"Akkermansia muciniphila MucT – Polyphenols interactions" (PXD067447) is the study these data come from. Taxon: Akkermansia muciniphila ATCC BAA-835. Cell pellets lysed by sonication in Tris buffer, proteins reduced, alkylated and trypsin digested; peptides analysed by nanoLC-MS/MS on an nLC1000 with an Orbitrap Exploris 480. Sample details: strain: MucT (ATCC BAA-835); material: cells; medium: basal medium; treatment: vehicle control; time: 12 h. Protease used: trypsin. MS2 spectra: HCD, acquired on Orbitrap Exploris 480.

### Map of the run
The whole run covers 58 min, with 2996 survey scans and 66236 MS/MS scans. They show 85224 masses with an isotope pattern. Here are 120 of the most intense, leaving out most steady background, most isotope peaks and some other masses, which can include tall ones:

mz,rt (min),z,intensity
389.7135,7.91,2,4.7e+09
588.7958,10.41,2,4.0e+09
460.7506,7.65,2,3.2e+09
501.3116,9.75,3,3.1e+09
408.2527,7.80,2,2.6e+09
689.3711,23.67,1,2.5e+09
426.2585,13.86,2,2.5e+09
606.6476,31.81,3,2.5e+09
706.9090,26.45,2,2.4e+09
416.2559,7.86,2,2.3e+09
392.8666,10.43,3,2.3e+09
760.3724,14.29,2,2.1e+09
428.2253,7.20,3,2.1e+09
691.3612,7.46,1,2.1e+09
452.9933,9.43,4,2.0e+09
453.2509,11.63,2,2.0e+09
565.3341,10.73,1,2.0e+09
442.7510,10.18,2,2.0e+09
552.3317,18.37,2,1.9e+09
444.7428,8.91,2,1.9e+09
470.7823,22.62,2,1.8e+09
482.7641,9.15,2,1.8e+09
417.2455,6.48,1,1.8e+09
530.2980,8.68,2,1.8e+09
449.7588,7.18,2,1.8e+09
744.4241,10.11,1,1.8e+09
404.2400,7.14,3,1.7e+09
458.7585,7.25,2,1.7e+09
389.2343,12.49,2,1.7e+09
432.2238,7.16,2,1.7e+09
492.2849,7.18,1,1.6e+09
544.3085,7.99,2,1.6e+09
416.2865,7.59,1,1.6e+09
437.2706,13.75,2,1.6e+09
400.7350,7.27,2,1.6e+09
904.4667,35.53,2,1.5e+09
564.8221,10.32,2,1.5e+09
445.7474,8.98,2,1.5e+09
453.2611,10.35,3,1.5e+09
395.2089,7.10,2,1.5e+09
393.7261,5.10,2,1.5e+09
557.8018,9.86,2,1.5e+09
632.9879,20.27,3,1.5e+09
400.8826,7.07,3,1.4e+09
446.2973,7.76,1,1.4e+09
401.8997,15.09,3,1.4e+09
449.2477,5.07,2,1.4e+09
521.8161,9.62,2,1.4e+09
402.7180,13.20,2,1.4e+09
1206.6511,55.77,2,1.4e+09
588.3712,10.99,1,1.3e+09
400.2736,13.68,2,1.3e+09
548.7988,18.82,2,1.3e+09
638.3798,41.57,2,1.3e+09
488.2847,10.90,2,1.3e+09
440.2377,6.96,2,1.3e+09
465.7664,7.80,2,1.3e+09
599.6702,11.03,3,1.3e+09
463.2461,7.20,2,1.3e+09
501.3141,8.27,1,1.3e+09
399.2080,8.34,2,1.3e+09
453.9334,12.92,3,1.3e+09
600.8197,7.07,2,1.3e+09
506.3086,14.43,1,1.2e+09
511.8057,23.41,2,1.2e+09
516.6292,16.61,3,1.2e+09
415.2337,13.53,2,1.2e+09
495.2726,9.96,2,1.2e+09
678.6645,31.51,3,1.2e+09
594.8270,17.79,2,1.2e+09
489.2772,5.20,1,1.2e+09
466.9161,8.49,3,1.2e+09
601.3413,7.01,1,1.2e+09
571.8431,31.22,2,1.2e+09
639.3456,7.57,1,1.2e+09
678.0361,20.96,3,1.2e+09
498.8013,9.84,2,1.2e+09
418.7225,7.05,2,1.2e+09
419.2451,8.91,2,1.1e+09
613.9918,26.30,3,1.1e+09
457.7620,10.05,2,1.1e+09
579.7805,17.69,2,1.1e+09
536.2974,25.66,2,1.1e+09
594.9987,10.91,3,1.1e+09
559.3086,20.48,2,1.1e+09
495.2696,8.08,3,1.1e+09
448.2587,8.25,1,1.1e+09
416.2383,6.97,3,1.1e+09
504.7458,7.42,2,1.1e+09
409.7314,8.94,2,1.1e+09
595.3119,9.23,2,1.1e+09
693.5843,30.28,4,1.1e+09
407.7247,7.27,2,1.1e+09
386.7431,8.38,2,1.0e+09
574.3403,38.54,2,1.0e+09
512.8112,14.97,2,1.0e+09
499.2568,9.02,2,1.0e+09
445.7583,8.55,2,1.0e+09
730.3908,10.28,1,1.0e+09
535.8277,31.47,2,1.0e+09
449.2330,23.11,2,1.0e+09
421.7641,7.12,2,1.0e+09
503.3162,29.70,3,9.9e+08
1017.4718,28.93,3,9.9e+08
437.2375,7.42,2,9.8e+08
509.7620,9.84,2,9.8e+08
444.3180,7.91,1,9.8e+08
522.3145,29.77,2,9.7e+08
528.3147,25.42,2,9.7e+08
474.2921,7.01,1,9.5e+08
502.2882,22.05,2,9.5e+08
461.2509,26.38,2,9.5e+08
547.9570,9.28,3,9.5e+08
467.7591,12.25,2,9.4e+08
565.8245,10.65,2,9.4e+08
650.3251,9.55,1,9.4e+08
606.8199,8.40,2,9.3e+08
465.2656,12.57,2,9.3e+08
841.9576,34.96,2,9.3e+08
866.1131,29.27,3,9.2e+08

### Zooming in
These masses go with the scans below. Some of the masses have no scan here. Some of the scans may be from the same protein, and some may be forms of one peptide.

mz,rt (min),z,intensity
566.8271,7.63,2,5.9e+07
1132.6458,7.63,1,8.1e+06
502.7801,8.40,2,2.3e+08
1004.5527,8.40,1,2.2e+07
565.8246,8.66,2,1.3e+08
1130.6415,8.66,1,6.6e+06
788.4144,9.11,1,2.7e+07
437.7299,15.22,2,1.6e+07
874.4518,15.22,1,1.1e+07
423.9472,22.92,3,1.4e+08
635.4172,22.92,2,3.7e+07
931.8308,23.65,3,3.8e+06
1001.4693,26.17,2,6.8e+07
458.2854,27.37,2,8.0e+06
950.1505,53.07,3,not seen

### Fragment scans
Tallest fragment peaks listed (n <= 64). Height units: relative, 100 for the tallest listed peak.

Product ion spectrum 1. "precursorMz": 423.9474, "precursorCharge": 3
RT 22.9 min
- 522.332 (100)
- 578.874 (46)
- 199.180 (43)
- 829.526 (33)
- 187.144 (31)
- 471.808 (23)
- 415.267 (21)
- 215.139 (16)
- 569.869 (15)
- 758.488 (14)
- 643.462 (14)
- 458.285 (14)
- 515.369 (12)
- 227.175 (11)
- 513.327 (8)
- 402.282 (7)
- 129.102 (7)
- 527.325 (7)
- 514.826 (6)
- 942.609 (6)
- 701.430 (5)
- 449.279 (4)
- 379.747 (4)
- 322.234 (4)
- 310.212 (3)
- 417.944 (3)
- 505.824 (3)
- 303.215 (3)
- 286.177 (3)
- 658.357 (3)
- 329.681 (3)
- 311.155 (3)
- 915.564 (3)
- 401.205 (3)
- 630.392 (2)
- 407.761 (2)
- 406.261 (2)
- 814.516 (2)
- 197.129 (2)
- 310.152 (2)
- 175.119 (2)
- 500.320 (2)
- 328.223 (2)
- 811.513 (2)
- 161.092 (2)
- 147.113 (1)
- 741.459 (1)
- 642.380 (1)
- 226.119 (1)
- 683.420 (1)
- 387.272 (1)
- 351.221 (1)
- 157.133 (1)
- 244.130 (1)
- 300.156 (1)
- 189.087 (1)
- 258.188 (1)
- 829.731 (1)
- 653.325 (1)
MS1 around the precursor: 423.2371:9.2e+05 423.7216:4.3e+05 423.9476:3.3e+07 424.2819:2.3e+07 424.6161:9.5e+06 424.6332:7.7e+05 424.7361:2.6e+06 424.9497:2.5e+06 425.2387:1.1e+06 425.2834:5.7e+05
Possible identities:
1) LLTLADKLVRK, 0.99
Source protein: Pyruvate flavodoxin/ferredoxin oxidoreductase domain protein (Amuc_0799, B2UQ98)
Fragment annotation:
- y1-H2O+, 129.102
- y1+, 147.113
- internal LT-CO, 187.144
- internal LT-H2O, 197.129
- a2+, 199.180
- internal LT, 215.139
- b2+, 227.175
- internal DK, 244.130
- y4++, 258.188
- internal TLA, 286.177
- internal LAD, 300.156
- y2+, 303.215
- b3-H2O+, 310.212
- y5++, 322.234
- b3+, 328.223
- y6++, 379.747
- internal TLAD, 401.205
- y3+, 402.282
- y7-H2O++, 406.261
- y7++, 415.267
- parent-H2O+++, 417.944
- y8++, 471.808
- y9-H2O++, 513.327
- y4+, 515.369
- y9++, 522.332
- y10-H2O++, 569.869
- y10++, 578.874
- y5+, 643.462
- y6-NH3+, 741.459
- y6+, 758.488
- y7-H2O+, 811.513
- y7+, 829.526
- y8+, 942.609

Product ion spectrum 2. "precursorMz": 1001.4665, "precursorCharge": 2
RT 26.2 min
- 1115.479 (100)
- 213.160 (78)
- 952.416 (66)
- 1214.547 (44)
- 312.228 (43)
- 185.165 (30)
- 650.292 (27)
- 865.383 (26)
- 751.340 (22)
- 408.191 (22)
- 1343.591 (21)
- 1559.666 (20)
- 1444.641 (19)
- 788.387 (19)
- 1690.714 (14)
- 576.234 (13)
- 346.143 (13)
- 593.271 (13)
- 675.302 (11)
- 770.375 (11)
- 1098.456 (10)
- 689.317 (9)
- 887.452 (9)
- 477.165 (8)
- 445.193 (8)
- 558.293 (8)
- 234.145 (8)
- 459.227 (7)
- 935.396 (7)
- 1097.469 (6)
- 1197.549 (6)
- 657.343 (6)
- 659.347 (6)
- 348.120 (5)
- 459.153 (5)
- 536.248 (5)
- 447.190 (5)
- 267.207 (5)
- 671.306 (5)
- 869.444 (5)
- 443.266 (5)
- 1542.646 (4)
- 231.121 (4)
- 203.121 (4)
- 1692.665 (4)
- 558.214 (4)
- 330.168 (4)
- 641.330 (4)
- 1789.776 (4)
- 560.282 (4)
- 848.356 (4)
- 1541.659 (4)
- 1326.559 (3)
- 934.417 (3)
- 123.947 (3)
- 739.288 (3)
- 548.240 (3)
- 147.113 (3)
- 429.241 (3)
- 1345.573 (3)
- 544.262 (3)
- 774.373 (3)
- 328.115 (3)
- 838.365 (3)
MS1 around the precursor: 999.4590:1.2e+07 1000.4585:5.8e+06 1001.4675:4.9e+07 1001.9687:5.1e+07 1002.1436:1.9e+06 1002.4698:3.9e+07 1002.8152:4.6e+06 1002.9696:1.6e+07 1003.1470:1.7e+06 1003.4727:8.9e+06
Possible identities:
1) VLVMDTEVYSNTGGQC(pam)SK, 0.90
Source protein: Pyruvate flavodoxin/ferredoxin oxidoreductase domain protein (Amuc_0799, B2UQ98)
Fragment annotation:
- y1+, 147.113
- a2+, 185.165
- b2+, 213.160
- y2+, 234.145
- b3+, 312.228
- internal TEV, 330.168
- internal VMD, 346.143
- internal MDT, 348.120
- y3+, 408.191
- b4+, 443.266
- internal DTEV, 445.193
- internal VMDT, 447.190
- internal LVMD, 459.227
- internal MDTE, 477.165
- y4+, 536.248
- b5+, 558.293
- y5+, 593.271
- b6-H2O+, 641.330
- y6+, 650.292
- b6+, 659.347
- y7+, 751.340
- b7-H2O+, 770.375
- b7+, 788.387
- y8-NH3+, 848.356
- y8+, 865.383
- b8-H2O+, 869.444
- b8+, 887.452
- y9-NH3+, 935.396
- y9+, 952.416
- y10-H2O+, 1097.469
- y10-NH3+, 1098.456
- y10+, 1115.479
- y11+, 1214.547
- y12-NH3+, 1326.559
- y12+, 1343.591
- y13+, 1444.641
- y14-H2O+, 1541.659
- y14-NH3+, 1542.646
- y14+, 1559.666
- y15+, 1690.714
- y16+, 1789.776

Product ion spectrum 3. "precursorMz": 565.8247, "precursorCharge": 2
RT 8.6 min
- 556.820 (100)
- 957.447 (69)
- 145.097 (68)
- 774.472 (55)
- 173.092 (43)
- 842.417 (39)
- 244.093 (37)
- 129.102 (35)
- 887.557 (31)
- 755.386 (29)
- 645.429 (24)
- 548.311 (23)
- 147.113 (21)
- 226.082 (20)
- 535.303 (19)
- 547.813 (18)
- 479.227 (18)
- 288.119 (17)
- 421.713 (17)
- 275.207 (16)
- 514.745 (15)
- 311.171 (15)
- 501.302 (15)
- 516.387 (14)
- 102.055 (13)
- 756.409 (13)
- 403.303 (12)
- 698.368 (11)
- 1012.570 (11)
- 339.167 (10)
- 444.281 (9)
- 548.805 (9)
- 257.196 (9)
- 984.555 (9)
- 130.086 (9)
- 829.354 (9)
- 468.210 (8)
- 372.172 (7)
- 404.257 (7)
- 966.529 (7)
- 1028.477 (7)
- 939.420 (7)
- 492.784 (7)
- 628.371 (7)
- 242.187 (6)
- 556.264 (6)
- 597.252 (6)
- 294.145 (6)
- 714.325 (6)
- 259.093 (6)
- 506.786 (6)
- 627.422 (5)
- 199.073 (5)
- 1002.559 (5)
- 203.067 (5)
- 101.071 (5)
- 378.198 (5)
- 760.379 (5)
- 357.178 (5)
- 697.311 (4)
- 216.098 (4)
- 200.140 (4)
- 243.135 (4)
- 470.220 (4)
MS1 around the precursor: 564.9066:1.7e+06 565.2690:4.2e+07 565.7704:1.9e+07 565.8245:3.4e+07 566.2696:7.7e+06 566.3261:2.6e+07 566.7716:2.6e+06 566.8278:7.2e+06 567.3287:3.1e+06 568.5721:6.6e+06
Possible identities:
1) ENIEELKKK, 0.99
Source protein: Pyruvate flavodoxin/ferredoxin oxidoreductase domain protein (Amuc_0799, B2UQ98)
Fragment annotation:
- a1+, 102.055
- y1-H2O+, 129.102
- y1-NH3+, 130.086
- y1+, 147.113
- a2+, 216.098
- b2-H2O+, 226.082
- internal LK, 242.187
- internal IE, 243.135
- b2+, 244.093
- y2-H2O+, 257.196
- internal EE, 259.093
- y2+, 275.207
- b3-H2O+, 339.167
- b3+, 357.178
- y3+, 403.303
- y7++, 444.281
- b4-H2O+, 468.210
- y8-NH3++, 492.784
- y8++, 501.302
- y4+, 516.387
- parent-H2O++, 556.820
- b5-H2O+, 597.252
- y5-H2O+, 627.422
- y5+, 645.429
- y6+, 774.472
- y7+, 887.557
- b8-H2O+, 966.529
Looks chimeric with: TADSGYMTRK [z=2] - b2+ 173.092, b3+ 288.119, y4+ 535.303, y5+ 698.368, y6+ 755.386, y7+ 842.417, y8+ 957.447, y9+ 1028.477

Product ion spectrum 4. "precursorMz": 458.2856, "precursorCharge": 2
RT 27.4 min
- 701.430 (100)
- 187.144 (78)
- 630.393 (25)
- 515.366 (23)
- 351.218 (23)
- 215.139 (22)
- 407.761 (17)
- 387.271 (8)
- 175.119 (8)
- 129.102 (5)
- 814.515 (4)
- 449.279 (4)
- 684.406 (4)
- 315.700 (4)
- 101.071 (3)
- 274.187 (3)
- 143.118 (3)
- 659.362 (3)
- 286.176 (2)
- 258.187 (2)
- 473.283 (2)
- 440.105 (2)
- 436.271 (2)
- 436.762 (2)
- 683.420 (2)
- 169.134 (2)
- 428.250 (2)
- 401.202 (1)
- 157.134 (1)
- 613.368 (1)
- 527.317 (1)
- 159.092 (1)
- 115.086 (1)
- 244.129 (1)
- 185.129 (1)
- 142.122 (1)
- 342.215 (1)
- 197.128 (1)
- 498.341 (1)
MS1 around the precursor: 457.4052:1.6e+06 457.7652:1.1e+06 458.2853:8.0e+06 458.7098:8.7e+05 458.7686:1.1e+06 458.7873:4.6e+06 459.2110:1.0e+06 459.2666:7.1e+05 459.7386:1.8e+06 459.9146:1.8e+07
Possible identities:
1) TLADKLVR, 0.99
Source protein: Pyruvate flavodoxin/ferredoxin oxidoreductase domain protein (Amuc_0799, B2UQ98)
Fragment annotation:
- internal LA-CO, 157.134
- y1+, 175.119
- internal LA, 185.129
- a2+, 187.144
- b2-H2O+, 197.128
- b2+, 215.139
- internal DK, 244.129
- y4++, 258.187
- y2+, 274.187
- b3+, 286.176
- y5++, 315.700
- y6-H2O++, 342.215
- y6++, 351.218
- y3+, 387.271
- b4+, 401.202
- y7++, 407.761
- internal LADK, 428.250
- parent-H2O++, 449.279
- y4-NH3+, 498.341
- y4+, 515.366
- y5-NH3+, 613.368
- y5+, 630.393
- y6-H2O+, 683.420
- y6-NH3+, 684.406
- y6+, 701.430
- y7+, 814.515

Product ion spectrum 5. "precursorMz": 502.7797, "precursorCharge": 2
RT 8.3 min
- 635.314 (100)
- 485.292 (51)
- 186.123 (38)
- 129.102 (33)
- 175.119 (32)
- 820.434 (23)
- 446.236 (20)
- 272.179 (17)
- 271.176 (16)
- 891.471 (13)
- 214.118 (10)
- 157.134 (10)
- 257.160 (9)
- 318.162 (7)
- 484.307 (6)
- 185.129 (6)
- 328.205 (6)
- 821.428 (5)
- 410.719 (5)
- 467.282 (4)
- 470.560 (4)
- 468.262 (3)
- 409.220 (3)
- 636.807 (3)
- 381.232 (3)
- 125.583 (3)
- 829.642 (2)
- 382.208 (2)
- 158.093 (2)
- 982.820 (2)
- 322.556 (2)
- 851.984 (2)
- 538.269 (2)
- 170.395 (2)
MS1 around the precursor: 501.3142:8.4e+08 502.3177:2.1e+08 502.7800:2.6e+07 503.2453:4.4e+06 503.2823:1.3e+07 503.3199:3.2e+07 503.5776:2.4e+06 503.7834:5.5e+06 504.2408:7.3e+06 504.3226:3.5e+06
Possible identities:
1) IAGKPEYAR, 0.99
Source protein: Pyruvate flavodoxin/ferredoxin oxidoreductase domain protein (Amuc_0799, B2UQ98)
Fragment annotation:
- a2+, 157.134
- y1-NH3+, 158.093
- y1+, 175.119
- b2+, 185.129
- internal GK, 186.123
- internal AGK, 257.160
- y5++, 318.162
- y6++, 382.208
- y3+, 409.220
- y7++, 410.719
- y8++, 446.236
- y4+, 538.269
- y5+, 635.314
- y7+, 820.434
- y8+, 891.471

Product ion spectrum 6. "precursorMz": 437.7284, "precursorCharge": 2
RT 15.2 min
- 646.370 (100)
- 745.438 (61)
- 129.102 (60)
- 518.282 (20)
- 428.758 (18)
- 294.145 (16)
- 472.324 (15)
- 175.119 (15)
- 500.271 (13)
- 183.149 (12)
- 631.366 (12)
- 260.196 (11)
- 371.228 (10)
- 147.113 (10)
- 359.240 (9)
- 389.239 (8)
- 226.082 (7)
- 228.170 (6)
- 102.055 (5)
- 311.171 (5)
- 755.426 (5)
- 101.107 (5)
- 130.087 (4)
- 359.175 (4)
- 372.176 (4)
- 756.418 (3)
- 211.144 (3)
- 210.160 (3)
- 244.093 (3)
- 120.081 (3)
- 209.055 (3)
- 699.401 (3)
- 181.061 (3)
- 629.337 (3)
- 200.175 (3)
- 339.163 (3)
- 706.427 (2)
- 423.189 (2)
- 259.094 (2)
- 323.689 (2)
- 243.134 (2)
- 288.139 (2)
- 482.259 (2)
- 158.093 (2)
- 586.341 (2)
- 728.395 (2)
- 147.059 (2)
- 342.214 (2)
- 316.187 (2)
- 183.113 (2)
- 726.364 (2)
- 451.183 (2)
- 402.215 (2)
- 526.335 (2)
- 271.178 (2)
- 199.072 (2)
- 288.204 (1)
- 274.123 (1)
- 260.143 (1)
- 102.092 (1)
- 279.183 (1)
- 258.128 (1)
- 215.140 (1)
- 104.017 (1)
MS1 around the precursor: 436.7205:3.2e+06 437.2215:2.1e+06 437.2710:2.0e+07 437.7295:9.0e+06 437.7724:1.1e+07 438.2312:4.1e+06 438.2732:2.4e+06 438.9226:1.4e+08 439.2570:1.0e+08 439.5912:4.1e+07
Relative to scan 3, the neutral mass is about 256.19 Da lighter. The peaks in common include scan 3's b2+ and y1+. Shifted by that mass, divided by the ion's charge: that scan's y4+ to 260.196 (y2+ here), y5+ to 389.239 (y3+ here), y6+ to 518.282 (y4+ here), y7+ to 631.366 (y5+ here), y7++ to 316.187 (y5++ here).
Possible identities:
1) ENIEELK, 0.99
Source protein: Pyruvate flavodoxin/ferredoxin oxidoreductase domain protein (Amuc_0799, B2UQ98)
Fragment annotation:
- imm(K), 101.107
- a1+, 102.055
- y1-H2O+, 129.102
- y1-NH3+, 130.087
- y1+, 147.113
- b2-H2O+, 226.082
- b2+, 244.093
- y2+, 260.196
- y5++, 316.187
- b3-H2O+, 339.163
- y3-H2O+, 371.228
- internal IEE, 372.176
- y3+, 389.239
- y4-H2O+, 500.271
- y4+, 518.282
- y5+, 631.366
Looks chimeric with: KMAAAILR [z=2] - y1+ 175.119, b2+ 260.143, y2+ 288.204, b4+ 402.215, y4+ 472.324, b6+ 586.341, y7+ 745.438

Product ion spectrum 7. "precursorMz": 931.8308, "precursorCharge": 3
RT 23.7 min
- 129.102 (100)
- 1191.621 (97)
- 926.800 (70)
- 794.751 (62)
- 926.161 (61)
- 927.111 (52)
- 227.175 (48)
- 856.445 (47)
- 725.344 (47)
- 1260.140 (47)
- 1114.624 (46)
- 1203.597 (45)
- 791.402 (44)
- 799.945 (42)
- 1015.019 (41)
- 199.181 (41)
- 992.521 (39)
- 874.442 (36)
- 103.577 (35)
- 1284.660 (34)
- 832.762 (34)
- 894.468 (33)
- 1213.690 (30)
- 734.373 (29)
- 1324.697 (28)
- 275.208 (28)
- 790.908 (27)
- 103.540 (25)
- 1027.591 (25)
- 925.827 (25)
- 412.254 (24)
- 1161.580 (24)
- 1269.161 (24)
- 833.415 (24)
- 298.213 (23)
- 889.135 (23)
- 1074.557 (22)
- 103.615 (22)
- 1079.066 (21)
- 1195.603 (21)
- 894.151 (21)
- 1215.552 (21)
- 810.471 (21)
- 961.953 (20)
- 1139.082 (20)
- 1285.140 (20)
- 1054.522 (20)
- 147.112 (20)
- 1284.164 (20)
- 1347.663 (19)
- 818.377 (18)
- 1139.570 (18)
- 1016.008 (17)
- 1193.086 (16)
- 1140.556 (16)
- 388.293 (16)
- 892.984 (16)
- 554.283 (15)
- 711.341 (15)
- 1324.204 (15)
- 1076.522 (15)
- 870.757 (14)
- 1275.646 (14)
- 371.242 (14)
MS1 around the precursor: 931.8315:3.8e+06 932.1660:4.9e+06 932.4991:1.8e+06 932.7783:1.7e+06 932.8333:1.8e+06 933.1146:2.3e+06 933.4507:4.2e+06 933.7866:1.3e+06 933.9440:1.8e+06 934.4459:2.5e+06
Possible identities:
1) ILANPQKDEADIAQQRENIEELKK, 0.99
Source protein: Pyruvate flavodoxin/ferredoxin oxidoreductase domain protein (Amuc_0799, B2UQ98)
Fragment annotation:
- y1-H2O+, 129.102
- y1+, 147.112
- a2+, 199.181
- b2+, 227.175
- y2+, 275.208
- b3+, 298.213
- y3+, 388.293
- b4+, 412.254
- y13++, 799.945
- y21+++, 832.762
- y22+++, 856.445
- y15++, 892.984
- parent-H2O+++, 925.827
- parent-NH3+++, 926.161
- b9-NH3+, 992.521
- y17++, 1015.019
- b19++, 1074.557
- y18++, 1079.066
- b20++, 1139.082
- y20++, 1191.621
- b11+, 1195.603
- b21++, 1203.597
- b22++, 1260.140
- y22-NH3++, 1275.646
- y22++, 1284.164
- y22++ isotope, 1284.660
- b23++, 1324.204
- b23++ isotope, 1324.697
Looks chimeric with: KKPVEEVPETDGSAIVSGTEAAVKPVR [z=3] - y3+ 371.242, b7+ 810.471, y10+ 1027.591, y11+ 1114.624, y12+ 1213.690

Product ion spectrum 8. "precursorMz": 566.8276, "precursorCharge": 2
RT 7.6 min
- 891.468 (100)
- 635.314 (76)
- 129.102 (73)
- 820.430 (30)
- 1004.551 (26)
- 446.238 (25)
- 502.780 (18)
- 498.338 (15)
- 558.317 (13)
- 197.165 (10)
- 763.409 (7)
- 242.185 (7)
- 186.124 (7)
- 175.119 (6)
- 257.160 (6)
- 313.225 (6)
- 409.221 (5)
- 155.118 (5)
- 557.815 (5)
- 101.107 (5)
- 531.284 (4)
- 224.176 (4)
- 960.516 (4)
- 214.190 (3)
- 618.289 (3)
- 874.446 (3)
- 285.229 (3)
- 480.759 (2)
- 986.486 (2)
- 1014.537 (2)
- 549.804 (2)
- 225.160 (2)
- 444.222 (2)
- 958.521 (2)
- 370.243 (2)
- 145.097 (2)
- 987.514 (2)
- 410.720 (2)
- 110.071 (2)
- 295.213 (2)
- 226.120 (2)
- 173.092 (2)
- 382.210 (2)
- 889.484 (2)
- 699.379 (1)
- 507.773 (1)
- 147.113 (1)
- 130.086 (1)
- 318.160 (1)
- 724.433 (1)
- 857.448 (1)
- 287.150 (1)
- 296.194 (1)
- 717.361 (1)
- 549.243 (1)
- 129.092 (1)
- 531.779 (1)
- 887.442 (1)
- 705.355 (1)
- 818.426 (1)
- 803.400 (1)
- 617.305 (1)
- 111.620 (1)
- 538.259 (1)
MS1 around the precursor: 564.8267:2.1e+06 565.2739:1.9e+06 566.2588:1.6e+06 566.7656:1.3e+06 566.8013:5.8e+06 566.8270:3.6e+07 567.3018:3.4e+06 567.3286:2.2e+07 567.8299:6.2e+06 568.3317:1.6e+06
Against scan 5, the neutral mass is about 128.10 Da heavier. The peaks in common include scan 5's y4+, y5+, y5++, y6++, y7+, y7++, y8+ and y8++. Moved by the same mass: scan 5's b2+ to 313.225 (b3+ here).
Possible identities:
1) KIAGKPEYAR, 0.99
Source protein: Pyruvate flavodoxin/ferredoxin oxidoreductase domain protein (Amuc_0799, B2UQ98)
Fragment annotation:
- a1+, 101.107
- y1+, 175.119
- internal GK, 186.124
- a2+, 214.190
- b2-H2O+, 224.176
- b2-NH3+, 225.160
- b2+, 242.185
- internal AGK, 257.160
- a3+, 285.229
- b3-H2O+, 295.213
- b3-NH3+, 296.194
- b3+, 313.225
- y5++, 318.160
- b4+, 370.243
- y6++, 382.210
- y3+, 409.221
- y7++, 410.720
- y8++, 446.238
- b5+, 498.338
- y9++, 502.780
- y4+, 538.259
- parent-H2O++, 557.815
- parent-NH3++, 558.317
- y5-H2O+, 617.305
- y5-NH3+, 618.289
- y5+, 635.314
- b7+, 724.433
- y6+, 763.409
- y7-NH3+, 803.400
- y7+, 820.430
- y8-NH3+, 874.446
- y8+, 891.468
- b9+, 958.521
- y9-NH3+, 987.514
- y9+, 1004.551

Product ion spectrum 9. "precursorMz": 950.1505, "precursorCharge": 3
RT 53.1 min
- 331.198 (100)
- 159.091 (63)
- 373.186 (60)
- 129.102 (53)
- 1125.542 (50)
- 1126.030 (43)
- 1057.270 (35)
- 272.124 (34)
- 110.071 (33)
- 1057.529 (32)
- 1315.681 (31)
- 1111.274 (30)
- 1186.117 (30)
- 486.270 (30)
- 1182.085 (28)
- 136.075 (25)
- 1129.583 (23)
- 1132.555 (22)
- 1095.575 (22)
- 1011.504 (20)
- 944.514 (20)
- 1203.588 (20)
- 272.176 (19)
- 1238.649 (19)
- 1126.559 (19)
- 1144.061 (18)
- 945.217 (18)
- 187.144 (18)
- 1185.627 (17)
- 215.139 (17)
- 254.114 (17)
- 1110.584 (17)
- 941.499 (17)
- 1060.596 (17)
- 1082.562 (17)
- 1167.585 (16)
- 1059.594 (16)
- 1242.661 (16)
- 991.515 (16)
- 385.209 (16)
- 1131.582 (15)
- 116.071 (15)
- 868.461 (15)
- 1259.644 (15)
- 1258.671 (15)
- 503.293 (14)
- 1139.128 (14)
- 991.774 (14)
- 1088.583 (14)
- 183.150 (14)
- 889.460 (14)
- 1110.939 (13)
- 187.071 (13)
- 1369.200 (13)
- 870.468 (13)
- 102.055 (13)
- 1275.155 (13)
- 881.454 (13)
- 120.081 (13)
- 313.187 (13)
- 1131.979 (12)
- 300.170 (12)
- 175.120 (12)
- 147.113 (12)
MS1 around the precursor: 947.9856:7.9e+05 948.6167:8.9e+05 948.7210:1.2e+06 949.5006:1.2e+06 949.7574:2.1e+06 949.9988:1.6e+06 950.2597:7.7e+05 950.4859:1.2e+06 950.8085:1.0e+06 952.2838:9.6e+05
Possible identities:
1) SVWILGGDGWAYDIGYGGLDHILASGR, 0.90
Source protein: Pyruvate flavodoxin/ferredoxin oxidoreductase domain protein (Amuc_0799, B2UQ98)
Fragment annotation:
- imm(H), 110.071
- imm(Y), 136.075
- imm(W), 159.091
- y1+, 175.120
- b3+, 373.186
- b4+, 486.270
- y5+, 503.293
- y8+, 868.461
- y17++, 889.460
- y11+, 1095.575
- y22++, 1125.542
- y23++, 1182.085
- y12+, 1258.671
- y13+, 1315.681

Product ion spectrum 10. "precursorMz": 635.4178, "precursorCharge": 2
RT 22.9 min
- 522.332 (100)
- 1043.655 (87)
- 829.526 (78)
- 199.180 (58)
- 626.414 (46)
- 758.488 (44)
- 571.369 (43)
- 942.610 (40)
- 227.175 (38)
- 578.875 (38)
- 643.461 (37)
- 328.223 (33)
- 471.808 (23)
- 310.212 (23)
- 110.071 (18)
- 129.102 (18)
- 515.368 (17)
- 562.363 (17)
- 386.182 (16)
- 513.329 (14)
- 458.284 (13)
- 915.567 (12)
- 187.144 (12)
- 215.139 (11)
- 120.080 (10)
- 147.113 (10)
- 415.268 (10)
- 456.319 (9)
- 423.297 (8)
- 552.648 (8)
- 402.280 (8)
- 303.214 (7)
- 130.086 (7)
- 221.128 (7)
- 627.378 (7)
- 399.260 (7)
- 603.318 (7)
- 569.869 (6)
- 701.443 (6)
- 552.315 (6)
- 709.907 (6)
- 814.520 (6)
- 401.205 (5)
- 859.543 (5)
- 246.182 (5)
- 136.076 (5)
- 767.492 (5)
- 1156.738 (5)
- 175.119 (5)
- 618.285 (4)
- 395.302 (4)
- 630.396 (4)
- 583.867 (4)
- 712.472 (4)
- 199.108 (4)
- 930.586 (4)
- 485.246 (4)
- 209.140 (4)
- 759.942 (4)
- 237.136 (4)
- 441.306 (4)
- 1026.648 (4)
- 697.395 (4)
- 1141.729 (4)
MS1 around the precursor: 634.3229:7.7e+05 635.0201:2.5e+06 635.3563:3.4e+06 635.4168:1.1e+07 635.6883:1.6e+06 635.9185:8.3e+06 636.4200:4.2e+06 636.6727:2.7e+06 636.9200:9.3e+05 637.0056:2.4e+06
The same neutral mass as scan 1, at another charge and at about the same time. Recurring here: that scan's y5+, y6+, y7+, y7++, y8+, y8++, y9++ and y10++.
Possible identities:
1) LLTLADKLVRK, 0.99
Source protein: Pyruvate flavodoxin/ferredoxin oxidoreductase domain protein (Amuc_0799, B2UQ98)
Fragment annotation:
- y1-H2O+, 129.102
- y1-NH3+, 130.086
- y1+, 147.113
- internal LT-CO, 187.144
- a2+, 199.180
- internal LT, 215.139
- b2+, 227.175
- y2+, 303.214
- b3-H2O+, 310.212
- b3+, 328.223
- internal LTLA, 399.260
- internal TLAD, 401.205
- y3+, 402.280
- y7++, 415.268
- b4-H2O+, 423.297
- b4+, 441.306
- y8++, 471.808
- y9-H2O++, 513.329
- y4+, 515.368
- y9++, 522.332
- b10++, 562.363
- y10-H2O++, 569.869
- y10++, 578.875
- parent-H2O++, 626.414
- y5+, 643.461
- y6+, 758.488
- y7+, 829.526
- y8+, 942.610
- y9+, 1043.655
- y10+, 1156.738
Looks chimeric with: TFHVGGTATTAFKQPIVK [z=3] - y2+ 246.182, b3+ 386.182, y4+ 456.319, y6+ 712.472, y7+ 859.543

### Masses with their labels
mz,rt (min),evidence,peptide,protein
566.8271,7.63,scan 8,KIAGKPEYAR,Pyruvate flavodoxin/ferredoxin oxidoreductase domain protein (B2UQ98)
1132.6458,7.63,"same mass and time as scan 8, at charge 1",KIAGKPEYAR,Pyruvate flavodoxin/ferredoxin oxidoreductase domain protein (B2UQ98)
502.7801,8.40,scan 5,IAGKPEYAR,Pyruvate flavodoxin/ferredoxin oxidoreductase domain protein (B2UQ98)
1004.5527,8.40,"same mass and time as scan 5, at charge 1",IAGKPEYAR,Pyruvate flavodoxin/ferredoxin oxidoreductase domain protein (B2UQ98)
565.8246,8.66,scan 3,ENIEELKKK,Pyruvate flavodoxin/ferredoxin oxidoreductase domain protein (B2UQ98)
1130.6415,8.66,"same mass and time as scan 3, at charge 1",ENIEELKKK,Pyruvate flavodoxin/ferredoxin oxidoreductase domain protein (B2UQ98)
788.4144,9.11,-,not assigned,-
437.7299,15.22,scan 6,ENIEELK,Pyruvate flavodoxin/ferredoxin oxidoreductase domain protein (B2UQ98)
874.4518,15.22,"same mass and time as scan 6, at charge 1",ENIEELK,Pyruvate flavodoxin/ferredoxin oxidoreductase domain protein (B2UQ98)
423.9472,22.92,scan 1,LLTLADKLVRK,Pyruvate flavodoxin/ferredoxin oxidoreductase domain protein (B2UQ98)
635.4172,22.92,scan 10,LLTLADKLVRK,Pyruvate flavodoxin/ferredoxin oxidoreductase domain protein (B2UQ98)
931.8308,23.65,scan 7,ILANPQKDEADIAQQRENIEELKK,Pyruvate flavodoxin/ferredoxin oxidoreductase domain protein (B2UQ98)
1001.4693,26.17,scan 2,VLVMDTEVYSNTGGQC(pam)SK,Pyruvate flavodoxin/ferredoxin oxidoreductase domain protein (B2UQ98)
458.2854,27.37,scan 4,TLADKLVR,Pyruvate flavodoxin/ferredoxin oxidoreductase domain protein (B2UQ98)
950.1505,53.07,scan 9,SVWILGGDGWAYDIGYGGLDHILASGR,Pyruvate flavodoxin/ferredoxin oxidoreductase domain protein (B2UQ98)

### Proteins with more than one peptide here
- Scans 1, 2, 3, 4, 5, 6, 7, 8, 9 and 10: 9 peptides of Pyruvate flavodoxin/ferredoxin oxidoreductase domain protein (Amuc_0799, B2UQ98). These scans cover residues 929-1000 and 1004-1021 of its 1192 residues.